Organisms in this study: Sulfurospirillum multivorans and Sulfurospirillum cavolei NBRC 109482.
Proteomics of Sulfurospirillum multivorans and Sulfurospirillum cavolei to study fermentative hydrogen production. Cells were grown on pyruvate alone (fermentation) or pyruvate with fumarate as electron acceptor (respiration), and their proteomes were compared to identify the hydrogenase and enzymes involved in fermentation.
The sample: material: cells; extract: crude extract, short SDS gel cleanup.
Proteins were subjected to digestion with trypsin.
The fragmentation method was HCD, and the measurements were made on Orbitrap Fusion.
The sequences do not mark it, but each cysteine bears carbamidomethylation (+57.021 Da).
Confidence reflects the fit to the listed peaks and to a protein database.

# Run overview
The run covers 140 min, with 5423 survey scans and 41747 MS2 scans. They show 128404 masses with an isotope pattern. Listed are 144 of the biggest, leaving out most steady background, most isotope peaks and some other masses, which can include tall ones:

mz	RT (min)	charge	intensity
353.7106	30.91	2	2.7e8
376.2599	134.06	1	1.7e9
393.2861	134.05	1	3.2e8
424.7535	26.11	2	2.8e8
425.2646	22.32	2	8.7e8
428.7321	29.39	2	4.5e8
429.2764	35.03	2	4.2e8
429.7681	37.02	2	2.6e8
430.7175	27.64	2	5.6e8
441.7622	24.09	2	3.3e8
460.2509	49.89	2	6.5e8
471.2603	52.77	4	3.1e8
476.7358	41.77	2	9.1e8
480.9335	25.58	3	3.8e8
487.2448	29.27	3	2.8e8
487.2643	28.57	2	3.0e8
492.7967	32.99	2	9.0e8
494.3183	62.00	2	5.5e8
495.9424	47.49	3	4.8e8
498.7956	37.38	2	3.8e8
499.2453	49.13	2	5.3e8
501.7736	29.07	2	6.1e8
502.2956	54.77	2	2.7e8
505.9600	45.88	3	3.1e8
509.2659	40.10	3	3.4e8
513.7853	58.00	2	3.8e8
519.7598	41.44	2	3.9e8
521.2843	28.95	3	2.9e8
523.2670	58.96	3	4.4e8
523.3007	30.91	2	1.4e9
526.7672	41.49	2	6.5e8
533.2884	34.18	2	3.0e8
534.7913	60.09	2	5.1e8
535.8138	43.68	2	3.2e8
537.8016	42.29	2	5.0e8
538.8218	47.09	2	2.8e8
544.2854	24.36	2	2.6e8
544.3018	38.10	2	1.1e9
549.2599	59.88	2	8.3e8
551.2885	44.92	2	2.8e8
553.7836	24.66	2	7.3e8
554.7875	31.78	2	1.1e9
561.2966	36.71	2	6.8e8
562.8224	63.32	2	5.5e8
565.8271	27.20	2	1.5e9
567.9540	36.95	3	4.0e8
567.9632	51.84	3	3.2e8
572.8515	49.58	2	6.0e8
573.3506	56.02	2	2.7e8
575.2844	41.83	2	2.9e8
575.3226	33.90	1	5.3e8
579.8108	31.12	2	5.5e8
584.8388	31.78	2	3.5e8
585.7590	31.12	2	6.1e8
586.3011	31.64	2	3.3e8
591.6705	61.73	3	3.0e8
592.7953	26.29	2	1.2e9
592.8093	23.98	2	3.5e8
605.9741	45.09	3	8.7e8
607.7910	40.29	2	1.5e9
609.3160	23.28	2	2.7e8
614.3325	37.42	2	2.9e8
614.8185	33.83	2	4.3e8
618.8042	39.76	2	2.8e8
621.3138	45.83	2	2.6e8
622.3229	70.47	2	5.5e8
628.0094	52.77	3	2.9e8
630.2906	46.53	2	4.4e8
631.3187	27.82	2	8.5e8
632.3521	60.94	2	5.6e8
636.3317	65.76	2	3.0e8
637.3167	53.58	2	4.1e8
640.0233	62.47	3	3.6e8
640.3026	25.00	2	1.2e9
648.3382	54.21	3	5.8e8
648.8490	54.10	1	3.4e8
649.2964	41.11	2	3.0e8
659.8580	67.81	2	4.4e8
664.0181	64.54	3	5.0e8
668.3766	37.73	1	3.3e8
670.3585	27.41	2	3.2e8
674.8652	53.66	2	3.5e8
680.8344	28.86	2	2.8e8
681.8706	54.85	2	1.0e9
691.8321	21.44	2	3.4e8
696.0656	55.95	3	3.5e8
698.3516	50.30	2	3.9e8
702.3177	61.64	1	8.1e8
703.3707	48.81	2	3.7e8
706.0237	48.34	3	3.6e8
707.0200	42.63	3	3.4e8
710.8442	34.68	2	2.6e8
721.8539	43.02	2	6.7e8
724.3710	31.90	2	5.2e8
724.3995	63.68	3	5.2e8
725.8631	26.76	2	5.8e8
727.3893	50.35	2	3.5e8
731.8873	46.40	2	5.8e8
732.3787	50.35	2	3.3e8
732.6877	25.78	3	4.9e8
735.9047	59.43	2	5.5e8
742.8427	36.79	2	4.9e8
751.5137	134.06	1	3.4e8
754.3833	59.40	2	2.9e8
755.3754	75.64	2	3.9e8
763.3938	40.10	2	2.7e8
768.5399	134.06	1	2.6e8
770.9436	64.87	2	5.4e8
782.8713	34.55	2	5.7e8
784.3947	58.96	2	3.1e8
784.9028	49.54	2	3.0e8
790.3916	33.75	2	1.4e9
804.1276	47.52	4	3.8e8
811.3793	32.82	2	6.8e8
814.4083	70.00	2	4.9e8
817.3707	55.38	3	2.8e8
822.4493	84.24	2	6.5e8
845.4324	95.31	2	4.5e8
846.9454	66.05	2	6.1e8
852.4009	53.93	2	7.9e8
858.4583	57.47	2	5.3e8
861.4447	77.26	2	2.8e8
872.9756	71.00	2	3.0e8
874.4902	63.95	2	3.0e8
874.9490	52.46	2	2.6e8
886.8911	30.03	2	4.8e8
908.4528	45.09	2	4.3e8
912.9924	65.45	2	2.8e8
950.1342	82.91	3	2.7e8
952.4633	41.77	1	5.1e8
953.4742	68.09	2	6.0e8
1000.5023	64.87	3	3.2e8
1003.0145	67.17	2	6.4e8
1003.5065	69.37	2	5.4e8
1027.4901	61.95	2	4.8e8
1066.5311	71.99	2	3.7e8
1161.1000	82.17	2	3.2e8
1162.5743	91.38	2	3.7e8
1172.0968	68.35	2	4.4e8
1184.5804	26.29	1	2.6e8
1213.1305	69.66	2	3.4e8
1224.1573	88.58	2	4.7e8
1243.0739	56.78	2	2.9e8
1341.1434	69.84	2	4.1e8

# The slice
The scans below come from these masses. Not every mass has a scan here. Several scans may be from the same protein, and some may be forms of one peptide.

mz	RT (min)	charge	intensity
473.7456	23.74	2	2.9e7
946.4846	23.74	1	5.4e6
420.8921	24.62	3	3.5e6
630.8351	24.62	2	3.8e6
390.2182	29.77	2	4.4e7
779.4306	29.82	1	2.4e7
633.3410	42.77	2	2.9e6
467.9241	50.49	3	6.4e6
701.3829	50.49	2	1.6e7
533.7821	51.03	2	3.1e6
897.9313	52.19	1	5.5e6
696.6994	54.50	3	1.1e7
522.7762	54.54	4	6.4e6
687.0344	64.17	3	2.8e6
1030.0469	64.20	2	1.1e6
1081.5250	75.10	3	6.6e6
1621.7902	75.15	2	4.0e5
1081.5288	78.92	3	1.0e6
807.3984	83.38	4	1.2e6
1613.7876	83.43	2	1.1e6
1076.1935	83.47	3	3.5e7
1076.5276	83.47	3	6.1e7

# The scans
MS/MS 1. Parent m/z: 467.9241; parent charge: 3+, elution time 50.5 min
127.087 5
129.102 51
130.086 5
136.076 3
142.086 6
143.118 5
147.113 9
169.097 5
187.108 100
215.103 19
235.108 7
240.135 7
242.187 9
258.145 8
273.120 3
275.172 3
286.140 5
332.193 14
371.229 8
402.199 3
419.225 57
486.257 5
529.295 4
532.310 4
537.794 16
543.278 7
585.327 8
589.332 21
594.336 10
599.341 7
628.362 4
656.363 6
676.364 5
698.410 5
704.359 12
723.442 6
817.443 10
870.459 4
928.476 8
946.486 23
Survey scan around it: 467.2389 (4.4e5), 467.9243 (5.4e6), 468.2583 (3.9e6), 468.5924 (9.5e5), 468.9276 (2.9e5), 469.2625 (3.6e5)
Matched peaks: y1 +K (147.113) | y2 +Q (275.172) | y3 +G (332.193) | y4 +S (419.225) | y5 +L (532.310) | y6 +G (589.332) | y7 +D (704.359) | y8 +L (817.443) | y9 +E (946.486) | y10++ +K (537.794) | y11++ +I (594.336) | b2 +DV (215.103) | b5 +IKE (585.327) | b6 +L (698.410) | b8 +DG (870.459) | y1-H2O (129.102) | y1-NH3 (130.086) | y2-NH3 (258.145) | y4-NH3 (402.199) | y9-H2O (928.476) | a2 (187.108) | int(IK) (242.187) | int(SGQ) (273.120) | int(LDG) (286.140) | int(IKE) (371.229) | int(KELD) (486.257)
Ranked matches:
1. DVIKELDGLSGQK	99%
Source protein: Peptidyl-prolyl cis-trans isomerase ppiD (ppiD, A0AA86AM05)

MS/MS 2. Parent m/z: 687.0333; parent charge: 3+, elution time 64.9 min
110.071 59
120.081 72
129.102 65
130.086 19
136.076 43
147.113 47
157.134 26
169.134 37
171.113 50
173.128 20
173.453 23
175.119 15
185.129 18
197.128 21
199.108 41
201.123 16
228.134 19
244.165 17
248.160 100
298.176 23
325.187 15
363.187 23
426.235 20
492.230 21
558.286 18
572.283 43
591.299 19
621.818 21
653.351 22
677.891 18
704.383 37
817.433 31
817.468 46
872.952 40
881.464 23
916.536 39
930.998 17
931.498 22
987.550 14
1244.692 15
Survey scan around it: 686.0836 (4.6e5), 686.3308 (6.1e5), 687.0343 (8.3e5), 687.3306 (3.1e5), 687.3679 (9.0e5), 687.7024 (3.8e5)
Matched peaks: y1 +K (147.113) | y2 +T (248.160) | y3 +D (363.187) | y4 +E (492.230) | y5 +V (591.299) | y6 +L (704.383) | y7 +I (817.468) | y8 +V (916.536) | y14++ (817.433) | y15++ +Q (881.464) | y16++ +V (930.998) | y17+++ +P (653.351) | b2 +TP (199.108) | b3 +V (298.176) | b4 +Q (426.235) | b10++ (572.283) | b11++ +V (621.818) | y1-H2O (129.102) | y1-NH3 (130.086) | y15-NH3++ (872.952) | a2 (171.113) | int(PV-CO) (169.134) | int(PV) (197.128) | int(VQ) (228.134) | int(PVQ) (325.187) | immonium H (110.071) | immonium F (120.081) | y16++ M+1 (931.498)
Ranked matches:
1. TPVQTQFGFHVILVEDTK	99%
Source protein: Peptidyl-prolyl cis-trans isomerase ppiD (ppiD, A0AA86AM05)

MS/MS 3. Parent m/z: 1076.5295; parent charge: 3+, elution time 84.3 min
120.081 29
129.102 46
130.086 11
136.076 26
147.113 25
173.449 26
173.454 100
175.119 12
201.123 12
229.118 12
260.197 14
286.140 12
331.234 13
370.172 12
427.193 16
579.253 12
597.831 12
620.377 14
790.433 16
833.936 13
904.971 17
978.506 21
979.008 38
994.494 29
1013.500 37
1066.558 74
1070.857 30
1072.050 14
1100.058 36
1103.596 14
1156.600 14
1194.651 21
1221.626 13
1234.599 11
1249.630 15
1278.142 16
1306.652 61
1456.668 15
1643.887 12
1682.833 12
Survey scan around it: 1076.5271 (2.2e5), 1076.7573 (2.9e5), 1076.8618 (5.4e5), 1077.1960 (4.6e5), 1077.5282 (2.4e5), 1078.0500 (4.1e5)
Matched peaks: y1 +K (147.113) | y2 +L (260.197) | y3 +A (331.234) | y6 +AAF (620.377) | y10 (1066.558) | y11 +K (1194.651) | y11++ (597.831) | y15++ (833.936) | y17++ +AA (904.971) | y18++ +F (978.506) | y20++ +GW (1100.058) | y21++ +L (1156.600) | y23++ +GE (1249.630) | y24++ +G (1278.142) | y25++ +G (1306.652) | y29+++ (994.494) | y30+++ +G (1013.500) | y1-H2O (129.102) | y1-NH3 (130.086) | int(PSGQ) (370.172) | int(PSGQG) (427.193) | immonium F (120.081) | y18++ M+1 (979.008)
Ranked matches:
1. STGPSGQGGGELGWFAANQMVKPFSDAAFALK as its M+1 isotope	90%
Source protein: Peptidyl-prolyl cis-trans isomerase ppiD (ppiD, A0AA86AM05)

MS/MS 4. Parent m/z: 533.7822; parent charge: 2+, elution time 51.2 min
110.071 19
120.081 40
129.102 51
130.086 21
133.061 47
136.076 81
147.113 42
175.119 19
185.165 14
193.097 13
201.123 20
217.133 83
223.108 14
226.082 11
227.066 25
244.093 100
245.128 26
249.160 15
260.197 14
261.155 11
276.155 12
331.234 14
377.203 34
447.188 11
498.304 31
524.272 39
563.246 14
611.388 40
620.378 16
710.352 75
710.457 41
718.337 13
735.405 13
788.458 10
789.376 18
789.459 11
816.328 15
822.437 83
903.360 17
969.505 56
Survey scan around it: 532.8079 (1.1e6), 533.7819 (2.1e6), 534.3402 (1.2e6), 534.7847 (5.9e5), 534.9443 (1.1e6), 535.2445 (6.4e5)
Matched peaks: y1 +K (147.113) | y2 +L (260.197) | y3 +A (331.234) | y6 +AAF (620.378) | y7 +D (735.405) | y8 +S (822.437) | y9 +F (969.505) | b2 +PF (245.128) | b4 +SD (447.188) | y1-H2O (129.102) | y1-NH3 (130.086) | a2 (217.133) | immonium F (120.081)
Ranked matches:
1. PFSDAAFALK	99%
Source protein: Peptidyl-prolyl cis-trans isomerase ppiD (ppiD, A0AA86AM05)

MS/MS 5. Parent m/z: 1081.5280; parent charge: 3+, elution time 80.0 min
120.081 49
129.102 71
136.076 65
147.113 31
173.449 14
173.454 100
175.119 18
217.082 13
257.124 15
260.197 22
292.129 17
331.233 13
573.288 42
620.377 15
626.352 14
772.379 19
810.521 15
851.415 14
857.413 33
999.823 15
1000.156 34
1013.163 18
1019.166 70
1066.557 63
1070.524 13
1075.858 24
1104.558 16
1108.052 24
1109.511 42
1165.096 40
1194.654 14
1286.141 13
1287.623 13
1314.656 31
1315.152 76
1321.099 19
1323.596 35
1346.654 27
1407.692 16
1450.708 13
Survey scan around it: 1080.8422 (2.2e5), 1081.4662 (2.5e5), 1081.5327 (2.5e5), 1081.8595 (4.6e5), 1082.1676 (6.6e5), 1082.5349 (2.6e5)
Relative to scan 4, this peptide measures about 2176.01 Da heavier. Recurring here: that scan's y1, y2, y3 and y6.
Matched peaks: y1 +K (147.113) | y2 +L (260.197) | y3 +A (331.233) | y6 +AAF (620.377) | y10 (1066.557) | y11 +K (1194.654) | y20++ (1108.052) | y24++ (1286.141) | y25++ +G (1314.656) | y28++ +SGQ (1450.708) | y29+++ +P (999.823) | y1-H2O (129.102) | prec-NH3+++ (1075.858) | int(AAN) (257.124) | immonium F (120.081) | y29+++ M+1 (1000.156) | y25++ M+1 (1315.152)
Ranked matches:
1. STGPSGQGGGELGWFAANQM(+15.99)VKPFSDAAFALK	90%
Source protein: Peptidyl-prolyl cis-trans isomerase ppiD (ppiD, A0AA86AM05)

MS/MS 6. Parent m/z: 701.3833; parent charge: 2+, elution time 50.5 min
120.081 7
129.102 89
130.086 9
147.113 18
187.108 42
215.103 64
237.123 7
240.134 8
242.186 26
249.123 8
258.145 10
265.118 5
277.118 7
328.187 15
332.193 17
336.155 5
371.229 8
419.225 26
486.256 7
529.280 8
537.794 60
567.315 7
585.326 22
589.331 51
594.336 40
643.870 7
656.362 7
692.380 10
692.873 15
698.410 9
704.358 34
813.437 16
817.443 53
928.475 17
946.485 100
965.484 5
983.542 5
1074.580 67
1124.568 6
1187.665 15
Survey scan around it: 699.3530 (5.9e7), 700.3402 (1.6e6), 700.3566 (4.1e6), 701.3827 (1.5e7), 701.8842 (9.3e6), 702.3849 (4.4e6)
Same neutral mass as scan 1, at another charge and at about the same time. Recurring here: scan 1's y3, y4, y6, y7, y8, y9, y10++ and y11++.
Matched peaks: y1 +K (147.113) | y3 +GQ (332.193) | y4 +S (419.225) | y6 +GL (589.331) | y7 +D (704.358) | y8 +L (817.443) | y9 +E (946.485) | y10 +K (1074.580) | y10++ (537.794) | y11 +I (1187.665) | y11++ (594.336) | y12++ +V (643.870) | b2 +DV (215.103) | b3 +I (328.187) | b5 +KE (585.326) | b6 +L (698.410) | b7 +D (813.437) | b9 +GL (983.542) | y1-H2O (129.102) | y1-NH3 (130.086) | y2-NH3 (258.145) | y9-H2O (928.475) | y10-NH3++ (529.280) | b5-H2O (567.315) | a2 (187.108) | prec-H2O++ (692.380) | prec-NH3++ (692.873) | int(IK) (242.186) | int(IKE) (371.229) | int(KELD) (486.256)
Ranked matches:
1. DVIKELDGLSGQK	99%
Source protein: Peptidyl-prolyl cis-trans isomerase ppiD (ppiD, A0AA86AM05)

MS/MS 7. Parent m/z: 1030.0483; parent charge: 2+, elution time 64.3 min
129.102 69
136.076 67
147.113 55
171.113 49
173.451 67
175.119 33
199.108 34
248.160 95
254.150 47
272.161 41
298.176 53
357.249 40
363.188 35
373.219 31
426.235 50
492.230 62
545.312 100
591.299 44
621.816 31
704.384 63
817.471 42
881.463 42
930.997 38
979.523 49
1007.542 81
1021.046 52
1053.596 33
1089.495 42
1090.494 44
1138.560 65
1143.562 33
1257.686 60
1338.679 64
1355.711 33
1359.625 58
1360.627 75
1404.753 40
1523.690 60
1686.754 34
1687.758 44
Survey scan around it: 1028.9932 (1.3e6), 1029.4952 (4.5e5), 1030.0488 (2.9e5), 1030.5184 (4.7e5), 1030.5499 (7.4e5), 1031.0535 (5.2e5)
Same neutral mass as scan 2, at another charge. Shared peaks include that scan's y2, y3, y4, y5, y6, y7, y15++ and y16++.
Matched peaks: y1 +K (147.113) | y2 +T (248.160) | y3 +D (363.188) | y4 +E (492.230) | y5 +V (591.299) | y6 +L (704.384) | y7 +I (817.471) | y9 +HV (1053.596) | y11 +GF (1257.686) | y12 +F (1404.753) | y15++ +QTQ (881.463) | y16++ +V (930.997) | y17++ +P (979.523) | b2 +TP (199.108) | b3 +V (298.176) | b4 +Q (426.235) | b10 (1143.562) | b11++ +V (621.816) | b12 +I (1355.711) | y1-H2O (129.102) | b12-NH3 (1338.679) | a2 (171.113) | prec-H2O++ (1021.046)
Ranked matches:
1. TPVQTQFGFHVILVEDTK	99%
Source protein: Peptidyl-prolyl cis-trans isomerase ppiD (ppiD, A0AA86AM05)

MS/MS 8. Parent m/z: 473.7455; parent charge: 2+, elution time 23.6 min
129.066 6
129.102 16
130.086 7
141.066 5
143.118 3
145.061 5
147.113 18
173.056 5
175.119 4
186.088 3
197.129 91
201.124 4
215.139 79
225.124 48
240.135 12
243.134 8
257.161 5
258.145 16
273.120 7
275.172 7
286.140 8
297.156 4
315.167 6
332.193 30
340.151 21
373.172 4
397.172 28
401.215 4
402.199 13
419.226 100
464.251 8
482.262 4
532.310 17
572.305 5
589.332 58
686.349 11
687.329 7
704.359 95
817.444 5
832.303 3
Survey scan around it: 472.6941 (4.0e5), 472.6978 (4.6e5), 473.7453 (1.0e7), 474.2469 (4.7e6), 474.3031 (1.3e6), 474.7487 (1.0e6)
Relative to scan 1, this peptide measures about 455.27 Da lighter. Shared peaks include that scan's y1, y2, y3, y4, y5, y6, y7 and y8. Shifted by that mass: scan 1's b6 to 243.134 (b2 here).
Matched peaks: y1 +K (147.113) | y2 +Q (275.172) | y3 +G (332.193) | y4 +S (419.226) | y5 +L (532.310) | y6 +G (589.332) | y7 +D (704.359) | y8 +L (817.444) | b2 +EL (243.134) | y1-H2O (129.102) | y1-NH3 (130.086) | y2-H2O (257.161) | y2-NH3 (258.145) | y3-NH3 (315.167) | y4-H2O (401.215) | y4-NH3 (402.199) | y6-NH3 (572.305) | y7-H2O (686.349) | y7-NH3 (687.329) | b2-H2O (225.124) | b3-H2O (340.151) | b4-H2O (397.172) | a2 (215.139) | int(SG) (145.061) | int(DG) (173.056) | int(GQ) (186.088) | int(LS) (201.124) | int(SGQ) (273.120) | int(LDG) (286.140) | int(DGLS) (373.172)
Ranked matches:
1. ELDGLSGQK	99%
Source protein: Peptidyl-prolyl cis-trans isomerase ppiD (ppiD, A0AA86AM05)

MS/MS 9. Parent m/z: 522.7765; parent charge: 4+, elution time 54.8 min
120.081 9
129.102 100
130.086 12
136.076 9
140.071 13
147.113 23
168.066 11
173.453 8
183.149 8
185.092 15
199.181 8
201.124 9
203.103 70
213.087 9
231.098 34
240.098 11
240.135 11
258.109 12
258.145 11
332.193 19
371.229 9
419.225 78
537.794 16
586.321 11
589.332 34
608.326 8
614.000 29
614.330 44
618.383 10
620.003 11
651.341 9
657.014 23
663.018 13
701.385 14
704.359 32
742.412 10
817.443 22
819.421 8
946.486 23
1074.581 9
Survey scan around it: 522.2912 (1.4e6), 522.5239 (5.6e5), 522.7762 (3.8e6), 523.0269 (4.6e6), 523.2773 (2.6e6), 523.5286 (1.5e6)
Compared with scan 6, this peptide measures about 686.32 Da heavier. Recurring here: scan 6's y3, y4, y6, y7, y8, y9, y10 and y10++.
Matched peaks: y1 +K (147.113) | y3 +GQ (332.193) | y4 +S (419.225) | y6 +GL (589.332) | y7 +D (704.359) | y8 +L (817.443) | y9 +E (946.486) | y10 +K (1074.581) | y10++ (537.794) | y13++ +DVI (701.385) | y17+++ (620.003) | y18+++ +E (663.018) | b2 +TE (231.098) | y1-H2O (129.102) | y1-NH3 (130.086) | y2-NH3 (258.145) | b2-H2O (213.087) | a2 (203.103) | int(LS) (201.124) | int(EQ-H2O) (240.098) | int(EQ) (258.109) | int(IKE) (371.229)
Ranked matches:
1. TEQEAKDVIKELDGLSGQK	99%
Source protein: Peptidyl-prolyl cis-trans isomerase ppiD (ppiD, A0AA86AM05)

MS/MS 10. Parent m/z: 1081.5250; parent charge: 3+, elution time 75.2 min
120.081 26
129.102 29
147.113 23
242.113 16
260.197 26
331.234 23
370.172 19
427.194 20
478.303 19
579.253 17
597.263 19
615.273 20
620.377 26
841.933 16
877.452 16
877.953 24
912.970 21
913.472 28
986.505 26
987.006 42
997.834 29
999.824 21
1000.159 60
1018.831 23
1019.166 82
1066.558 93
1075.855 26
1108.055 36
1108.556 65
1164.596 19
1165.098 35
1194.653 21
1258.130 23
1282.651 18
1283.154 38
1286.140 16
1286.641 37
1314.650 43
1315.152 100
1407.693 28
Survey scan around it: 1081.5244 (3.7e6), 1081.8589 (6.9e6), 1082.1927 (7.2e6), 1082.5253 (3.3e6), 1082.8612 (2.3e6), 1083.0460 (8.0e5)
Same precursor as scan 5, but 5 min earlier. The peaks in common include that scan's y3, y6, y10, y11, y20++, y24++, y25++ and y29+++.
Matched peaks: y1 +K (147.113) | y2 +L (260.197) | y3 +A (331.234) | y4 +F (478.303) | y6 +AA (620.377) | y10 (1066.558) | y11 +K (1194.653) | y15++ (841.933) | y16++ +A (877.452) | y17++ +A (912.970) | y18++ +F (986.505) | y20++ +GW (1108.055) | y21++ +L (1164.596) | y24++ +GGE (1286.140) | y25++ +G (1314.650) | y29+++ (999.824) | y30+++ +G (1018.831) | b7 (615.273) | y1-H2O (129.102) | y25-CH4SO++ (1282.651) | b7-H2O (597.263) | prec-NH3+++ (1075.855) | int(GPS) (242.113) | int(PSGQ) (370.172) | int(PSGQG) (427.194) | immonium F (120.081) | y16++ M+1 (877.953) | y17++ M+1 (913.472) | y18++ M+1 (987.006) | y29+++ M+1 (1000.159) | y20++ M+1 (1108.556) | y21++ M+1 (1165.098) | y25-CH4SO++ M+1 (1283.154) | y24++ M+1 (1286.641) | y25++ M+1 (1315.152)
Ranked matches:
1. STGPSGQGGGELGWFAANQM(+15.99)VKPFSDAAFALK	90%
Source protein: Peptidyl-prolyl cis-trans isomerase ppiD (ppiD, A0AA86AM05)

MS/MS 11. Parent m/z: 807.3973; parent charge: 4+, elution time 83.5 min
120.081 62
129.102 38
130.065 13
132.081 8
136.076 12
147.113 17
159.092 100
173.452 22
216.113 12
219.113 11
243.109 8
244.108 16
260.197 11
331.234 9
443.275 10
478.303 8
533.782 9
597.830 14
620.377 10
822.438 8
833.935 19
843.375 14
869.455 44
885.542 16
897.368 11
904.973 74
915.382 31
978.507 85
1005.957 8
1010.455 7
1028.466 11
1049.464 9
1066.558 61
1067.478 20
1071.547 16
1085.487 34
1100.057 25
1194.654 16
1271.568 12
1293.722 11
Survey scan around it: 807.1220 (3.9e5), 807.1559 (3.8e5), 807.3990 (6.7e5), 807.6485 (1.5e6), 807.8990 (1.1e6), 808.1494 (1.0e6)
Relative to scan 10, this peptide measures about 15.99 Da lighter. Shared peaks include scan 10's y1, y2, y3, y4, y6, y10 and y11. Moved by the same mass, divided by the ion's charge: that scan's y15++ to 833.935, y16++ to 869.455, y17++ to 904.973, y18++ to 978.507, y20++ to 1100.057.
Matched peaks: y1 +K (147.113) | y2 +L (260.197) | y3 +A (331.234) | y4 +F (478.303) | y6 +AA (620.377) | y8 +SD (822.438) | y10 +PF (1066.558) | y10++ (533.782) | y11 +K (1194.654) | y11++ (597.830) | y12 +V (1293.722) | y15++ +NQM (833.935) | y16++ +A (869.455) | y17++ +A (904.973) | y18++ +F (978.507) | y19++ +W (1071.547) | y20++ +G (1100.057) | b11 (915.382) | b12 +L (1028.466) | b13 +G (1085.487) | b14 +W (1271.568) | y1-H2O (129.102) | b11-H2O (897.368) | b12-H2O (1010.455) | b13-H2O (1067.478) | int(GW-CO) (216.113) | int(FA) (219.113) | int(NQ) (243.109) | int(GW) (244.108) | immonium F (120.081) | immonium W (159.092)
Ranked matches:
1. STGPSGQGGGELGWFAANQMVKPFSDAAFALK	99%
Source protein: Peptidyl-prolyl cis-trans isomerase ppiD (ppiD, A0AA86AM05)

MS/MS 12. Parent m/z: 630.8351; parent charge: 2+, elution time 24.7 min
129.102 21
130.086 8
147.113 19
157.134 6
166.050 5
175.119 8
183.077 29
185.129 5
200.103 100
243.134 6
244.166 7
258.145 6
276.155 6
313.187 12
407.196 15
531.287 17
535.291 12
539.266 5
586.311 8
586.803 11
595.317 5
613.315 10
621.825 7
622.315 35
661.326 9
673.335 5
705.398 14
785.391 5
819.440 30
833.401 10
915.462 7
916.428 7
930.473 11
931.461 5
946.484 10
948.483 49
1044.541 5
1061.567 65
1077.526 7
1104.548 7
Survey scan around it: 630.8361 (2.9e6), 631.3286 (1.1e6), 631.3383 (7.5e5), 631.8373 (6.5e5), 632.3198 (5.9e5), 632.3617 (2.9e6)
Matched peaks: y1 +K (147.113) | y2 +E (276.155) | y3 +M (407.196) | y4 +K (535.291) | y6 +GL (705.398) | y7 +N (819.440) | y8 +E (948.483) | y9 +I (1061.567) | y9++ (531.287) | y10++ +Q (595.317) | b2 +AQ (200.103) | b3 +I (313.187) | y1-H2O (129.102) | y1-NH3 (130.086) | y2-H2O (258.145) | y8-H2O (930.473) | y8-NH3 (931.461) | y9-NH3 (1044.541) | y10-H2O++ (586.311) | y10-NH3++ (586.803) | b2-NH3 (183.077) | prec-H2O++ (621.825) | int(IE) (243.134)
Ranked matches:
1. AQIENGLKMEK	99%
Source protein: Peptidyl-prolyl cis-trans isomerase ppiD (ppiD, A0AA86AM05)

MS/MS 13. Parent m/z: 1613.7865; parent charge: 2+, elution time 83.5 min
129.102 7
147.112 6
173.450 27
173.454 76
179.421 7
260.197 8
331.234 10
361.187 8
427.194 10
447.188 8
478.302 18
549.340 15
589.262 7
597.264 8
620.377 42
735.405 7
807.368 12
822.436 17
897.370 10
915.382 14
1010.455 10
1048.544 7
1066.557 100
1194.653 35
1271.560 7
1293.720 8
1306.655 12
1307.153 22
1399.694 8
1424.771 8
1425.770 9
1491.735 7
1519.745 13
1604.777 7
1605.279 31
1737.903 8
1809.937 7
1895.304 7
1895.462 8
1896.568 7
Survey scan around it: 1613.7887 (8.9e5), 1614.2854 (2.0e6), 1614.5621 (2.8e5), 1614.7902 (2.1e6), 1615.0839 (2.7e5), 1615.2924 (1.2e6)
Same neutral mass as scan 11, at another charge and at about the same time. The peaks in common include scan 11's y2, y3, y4, y6, y8, y10, y11 and y12.
Matched peaks: y1 +K (147.112) | y2 +L (260.197) | y3 +A (331.234) | y4 +F (478.302) | y5 +A (549.340) | y6 +A (620.377) | y7 +D (735.405) | y8 +S (822.436) | y10 +PF (1066.557) | y11 +K (1194.653) | y12 +V (1293.720) | y13 +M (1424.771) | y16 +ANQ (1737.903) | y25++ (1306.655) | y30++ (1519.745) | b11 (915.382) | b14 +LGW (1271.560) | y1-H2O (129.102) | y10-H2O (1048.544) | b7-H2O (597.264) | b11-H2O (897.370) | b12-H2O (1010.455) | prec-H2O++ (1604.777) | prec-NH3++ (1605.279) | int(AAFA) (361.187) | int(PSGQG) (427.194) | int(PFSD) (447.188) | int(PFSDAA) (589.262) | y25++ M+1 (1307.153) | y13 M+1 (1425.770)
Ranked matches:
1. STGPSGQGGGELGWFAANQMVKPFSDAAFALK	99%
Source protein: Peptidyl-prolyl cis-trans isomerase ppiD (ppiD, A0AA86AM05)

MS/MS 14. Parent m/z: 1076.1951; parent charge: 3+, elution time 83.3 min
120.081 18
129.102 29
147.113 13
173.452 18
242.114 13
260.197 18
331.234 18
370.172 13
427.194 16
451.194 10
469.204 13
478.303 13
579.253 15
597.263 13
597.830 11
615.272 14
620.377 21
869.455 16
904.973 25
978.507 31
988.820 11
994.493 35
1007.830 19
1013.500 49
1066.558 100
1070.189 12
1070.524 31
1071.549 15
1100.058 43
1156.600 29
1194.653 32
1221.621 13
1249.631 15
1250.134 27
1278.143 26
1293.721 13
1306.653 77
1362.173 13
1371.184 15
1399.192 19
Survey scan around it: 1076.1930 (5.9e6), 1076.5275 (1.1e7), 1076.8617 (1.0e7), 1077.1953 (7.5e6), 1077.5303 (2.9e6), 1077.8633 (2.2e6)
Same neutral mass as scan 11, at another charge and at about the same time. Recurring here: scan 11's y11, y11++, y12, y16++, y17++, y18++, y19++ and y20++.
Matched peaks: y1 +K (147.113) | y2 +L (260.197) | y3 +A (331.234) | y4 +F (478.303) | y6 +AA (620.377) | y10 (1066.558) | y11 +K (1194.653) | y11++ (597.830) | y12 +V (1293.721) | y16++ (869.455) | y17++ +A (904.973) | y18++ +F (978.507) | y19++ +W (1071.549) | y20++ +G (1100.058) | y21++ +L (1156.600) | y23++ +GE (1249.631) | y24++ +G (1278.143) | y25++ +G (1306.653) | y27++ +GQ (1399.192) | y29+++ +PS (994.493) | y30+++ +G (1013.500) | b7 (615.272) | y1-H2O (129.102) | y26-NH3++ (1362.173) | b6-H2O (469.204) | b7-H2O (597.263) | prec-H2O+++ (1070.189) | prec-NH3+++ (1070.524) | int(GPS) (242.114) | int(PSGQ) (370.172) | int(PSGQG) (427.194) | immonium F (120.081) | y23++ M+1 (1250.134)
Ranked matches:
1. STGPSGQGGGELGWFAANQMVKPFSDAAFALK	99%
Source protein: Peptidyl-prolyl cis-trans isomerase ppiD (ppiD, A0AA86AM05)

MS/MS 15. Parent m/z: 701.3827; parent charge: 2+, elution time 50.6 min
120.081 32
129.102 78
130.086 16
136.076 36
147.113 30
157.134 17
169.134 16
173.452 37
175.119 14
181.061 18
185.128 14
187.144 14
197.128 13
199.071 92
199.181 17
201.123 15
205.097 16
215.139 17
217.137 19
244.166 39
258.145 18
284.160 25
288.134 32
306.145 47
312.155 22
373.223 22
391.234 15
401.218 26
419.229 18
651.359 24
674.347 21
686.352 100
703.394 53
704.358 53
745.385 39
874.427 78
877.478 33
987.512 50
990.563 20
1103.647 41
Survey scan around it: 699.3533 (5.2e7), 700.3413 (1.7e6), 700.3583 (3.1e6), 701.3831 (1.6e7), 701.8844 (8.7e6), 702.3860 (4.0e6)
The same neutral mass as scan 1, in a different charge state and at about the same time. The peaks in common include scan 1's y1, y4 and y7.
Matched peaks: y1 +K (147.113) | y4 +SGQ (419.229) | y7 +DGL (704.358) | y1-H2O (129.102) | y1-NH3 (130.086) | y2-NH3 (258.145) | y4-H2O (401.218) | y7-H2O (686.352)
Ranked matches:
1. DVIKELDGLSGQK	90%
Source protein: Peptidyl-prolyl cis-trans isomerase ppiD (ppiD, A0AA86AM05)

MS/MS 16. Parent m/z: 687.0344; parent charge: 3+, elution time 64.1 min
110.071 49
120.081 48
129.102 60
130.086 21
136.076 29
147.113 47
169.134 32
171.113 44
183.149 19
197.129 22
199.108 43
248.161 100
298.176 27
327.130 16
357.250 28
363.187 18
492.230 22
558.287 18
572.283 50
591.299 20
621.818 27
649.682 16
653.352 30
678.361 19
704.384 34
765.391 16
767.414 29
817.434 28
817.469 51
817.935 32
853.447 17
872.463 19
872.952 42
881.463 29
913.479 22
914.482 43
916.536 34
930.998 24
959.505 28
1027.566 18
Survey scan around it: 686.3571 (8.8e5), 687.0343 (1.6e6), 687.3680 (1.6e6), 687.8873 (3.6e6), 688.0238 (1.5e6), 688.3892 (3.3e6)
Same neutral mass as scan 7, at another charge and at about the same time. Recurring here: that scan's y2, y3, y4, y5, y6, y7, y15++ and y16++.
Matched peaks: y1 +K (147.113) | y2 +T (248.161) | y3 +D (363.187) | y4 +E (492.230) | y5 +V (591.299) | y6 +L (704.384) | y7 +I (817.469) | y8 +V (916.536) | y14++ (817.434) | y15++ +Q (881.463) | y16++ +V (930.998) | y17+++ +P (653.352) | b2 +TP (199.108) | b3 +V (298.176) | b10++ (572.283) | b11++ +V (621.818) | b12++ +I (678.361) | y1-H2O (129.102) | y1-NH3 (130.086) | y15-H2O++ (872.463) | y15-NH3++ (872.952) | a2 (171.113) | int(PV-CO) (169.134) | int(PV) (197.129) | immonium H (110.071) | immonium F (120.081) | y14++ M+1 (817.935)
Ranked matches:
1. TPVQTQFGFHVILVEDTK	99%
Source protein: Peptidyl-prolyl cis-trans isomerase ppiD (ppiD, A0AA86AM05)

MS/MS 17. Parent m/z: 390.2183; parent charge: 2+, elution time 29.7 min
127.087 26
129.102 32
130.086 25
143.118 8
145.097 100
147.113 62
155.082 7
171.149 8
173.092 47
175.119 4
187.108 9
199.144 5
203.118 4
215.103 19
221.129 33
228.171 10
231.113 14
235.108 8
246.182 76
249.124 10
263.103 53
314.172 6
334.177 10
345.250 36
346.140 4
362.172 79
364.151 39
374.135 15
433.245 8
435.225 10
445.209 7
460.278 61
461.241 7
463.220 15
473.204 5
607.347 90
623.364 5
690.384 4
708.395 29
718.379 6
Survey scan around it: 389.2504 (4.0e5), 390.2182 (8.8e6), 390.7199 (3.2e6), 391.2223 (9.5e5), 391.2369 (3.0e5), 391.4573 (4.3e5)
Matched peaks: y1 +K (147.113) | y2 +V (246.182) | y3 +V (345.250) | y4 +D (460.278) | y5 +F (607.347) | y6 +T (708.395) | b2 +AT (173.092) | y1-H2O (129.102) | y1-NH3 (130.086) | y2-H2O (228.171) | y6-H2O (690.384) | b2-H2O (155.082) | a2 (145.097) | int(VV-CO) (171.149) | int(DV-CO) (187.108) | int(VV) (199.144) | int(DV) (215.103) | int(TF-CO) (221.129) | int(TF-H2O) (231.113) | int(FD-CO) (235.108) | int(TF) (249.124) | int(FD) (263.103) | int(DVV) (314.172) | int(TFD-H2O) (346.140) | int(FDV) (362.172) | int(TFD) (364.151) | int(FDVV) (461.241) | int(TFDV) (463.220)
Ranked matches:
1. ATFDVVK	99%
Source protein: Peptidyl-prolyl cis-trans isomerase ppiD (ppiD, A0AA86AM05)

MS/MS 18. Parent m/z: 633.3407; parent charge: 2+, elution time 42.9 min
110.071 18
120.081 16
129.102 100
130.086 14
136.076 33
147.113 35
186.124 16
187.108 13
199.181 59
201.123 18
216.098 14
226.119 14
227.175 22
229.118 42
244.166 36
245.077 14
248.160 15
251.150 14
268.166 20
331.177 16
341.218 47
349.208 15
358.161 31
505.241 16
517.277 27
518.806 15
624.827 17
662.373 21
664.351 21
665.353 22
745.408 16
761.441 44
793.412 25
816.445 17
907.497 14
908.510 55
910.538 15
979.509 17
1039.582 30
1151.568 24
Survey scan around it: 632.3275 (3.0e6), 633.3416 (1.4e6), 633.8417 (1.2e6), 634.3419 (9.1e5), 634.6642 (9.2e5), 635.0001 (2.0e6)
Matched peaks: y1 +K (147.113) | y2 +T (248.160) | y3 +T (349.208) | y6 +ELA (662.373) | y7 +V (761.441) | y8 +F (908.510) | y9++ +K (518.806) | b4 (505.241) | y1-H2O (129.102) | y1-NH3 (130.086) | prec-NH3++ (624.827) | immonium F (120.081)
Ranked matches:
1. NDKFVELATTK	99%
Source protein: Peptidyl-prolyl cis-trans isomerase ppiD (ppiD, A0AA86AM05)

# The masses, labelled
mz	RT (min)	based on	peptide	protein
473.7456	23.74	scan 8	ELDGLSGQK	ppiD
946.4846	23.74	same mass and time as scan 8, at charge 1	ELDGLSGQK	ppiD
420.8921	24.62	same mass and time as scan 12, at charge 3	AQIENGLKMEK	ppiD
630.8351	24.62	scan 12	AQIENGLKMEK	ppiD
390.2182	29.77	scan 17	ATFDVVK	ppiD
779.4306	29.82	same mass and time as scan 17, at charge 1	ATFDVVK	ppiD
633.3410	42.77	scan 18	NDKFVELATTK	ppiD
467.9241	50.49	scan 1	DVIKELDGLSGQK	ppiD
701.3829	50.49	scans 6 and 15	DVIKELDGLSGQK	ppiD
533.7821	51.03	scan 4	PFSDAAFALK	ppiD
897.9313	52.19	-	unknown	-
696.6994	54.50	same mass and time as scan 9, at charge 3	TEQEAKDVIKELDGLSGQK	ppiD
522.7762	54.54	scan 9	TEQEAKDVIKELDGLSGQK	ppiD
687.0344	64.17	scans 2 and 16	TPVQTQFGFHVILVEDTK	ppiD
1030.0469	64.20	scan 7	TPVQTQFGFHVILVEDTK	ppiD
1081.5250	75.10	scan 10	STGPSGQGGGELGWFAANQM(+15.99)VKPFSDAAFALK	ppiD
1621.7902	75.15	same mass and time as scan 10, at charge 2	STGPSGQGGGELGWFAANQM(+15.99)VKPFSDAAFALK	ppiD
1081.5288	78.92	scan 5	STGPSGQGGGELGWFAANQM(+15.99)VKPFSDAAFALK	ppiD
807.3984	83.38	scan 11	STGPSGQGGGELGWFAANQMVKPFSDAAFALK	ppiD
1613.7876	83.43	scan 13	STGPSGQGGGELGWFAANQMVKPFSDAAFALK	ppiD
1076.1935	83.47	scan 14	STGPSGQGGGELGWFAANQMVKPFSDAAFALK	ppiD
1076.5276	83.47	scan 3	STGPSGQGGGELGWFAANQMVKPFSDAAFALK as its M+1 isotope	ppiD

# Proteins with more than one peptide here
- Scans 1, 2, 3, 4, 5, 6, 7, 8, 9, 10, 11, 12, 13, 14, 15, 16, 17 and 18: 9 peptides of Peptidyl-prolyl cis-trans isomerase ppiD (ppiD, A0AA86AM05). These scans cover residues 141-159, 161-203, 210-227 and 232-249 of its 270 residues.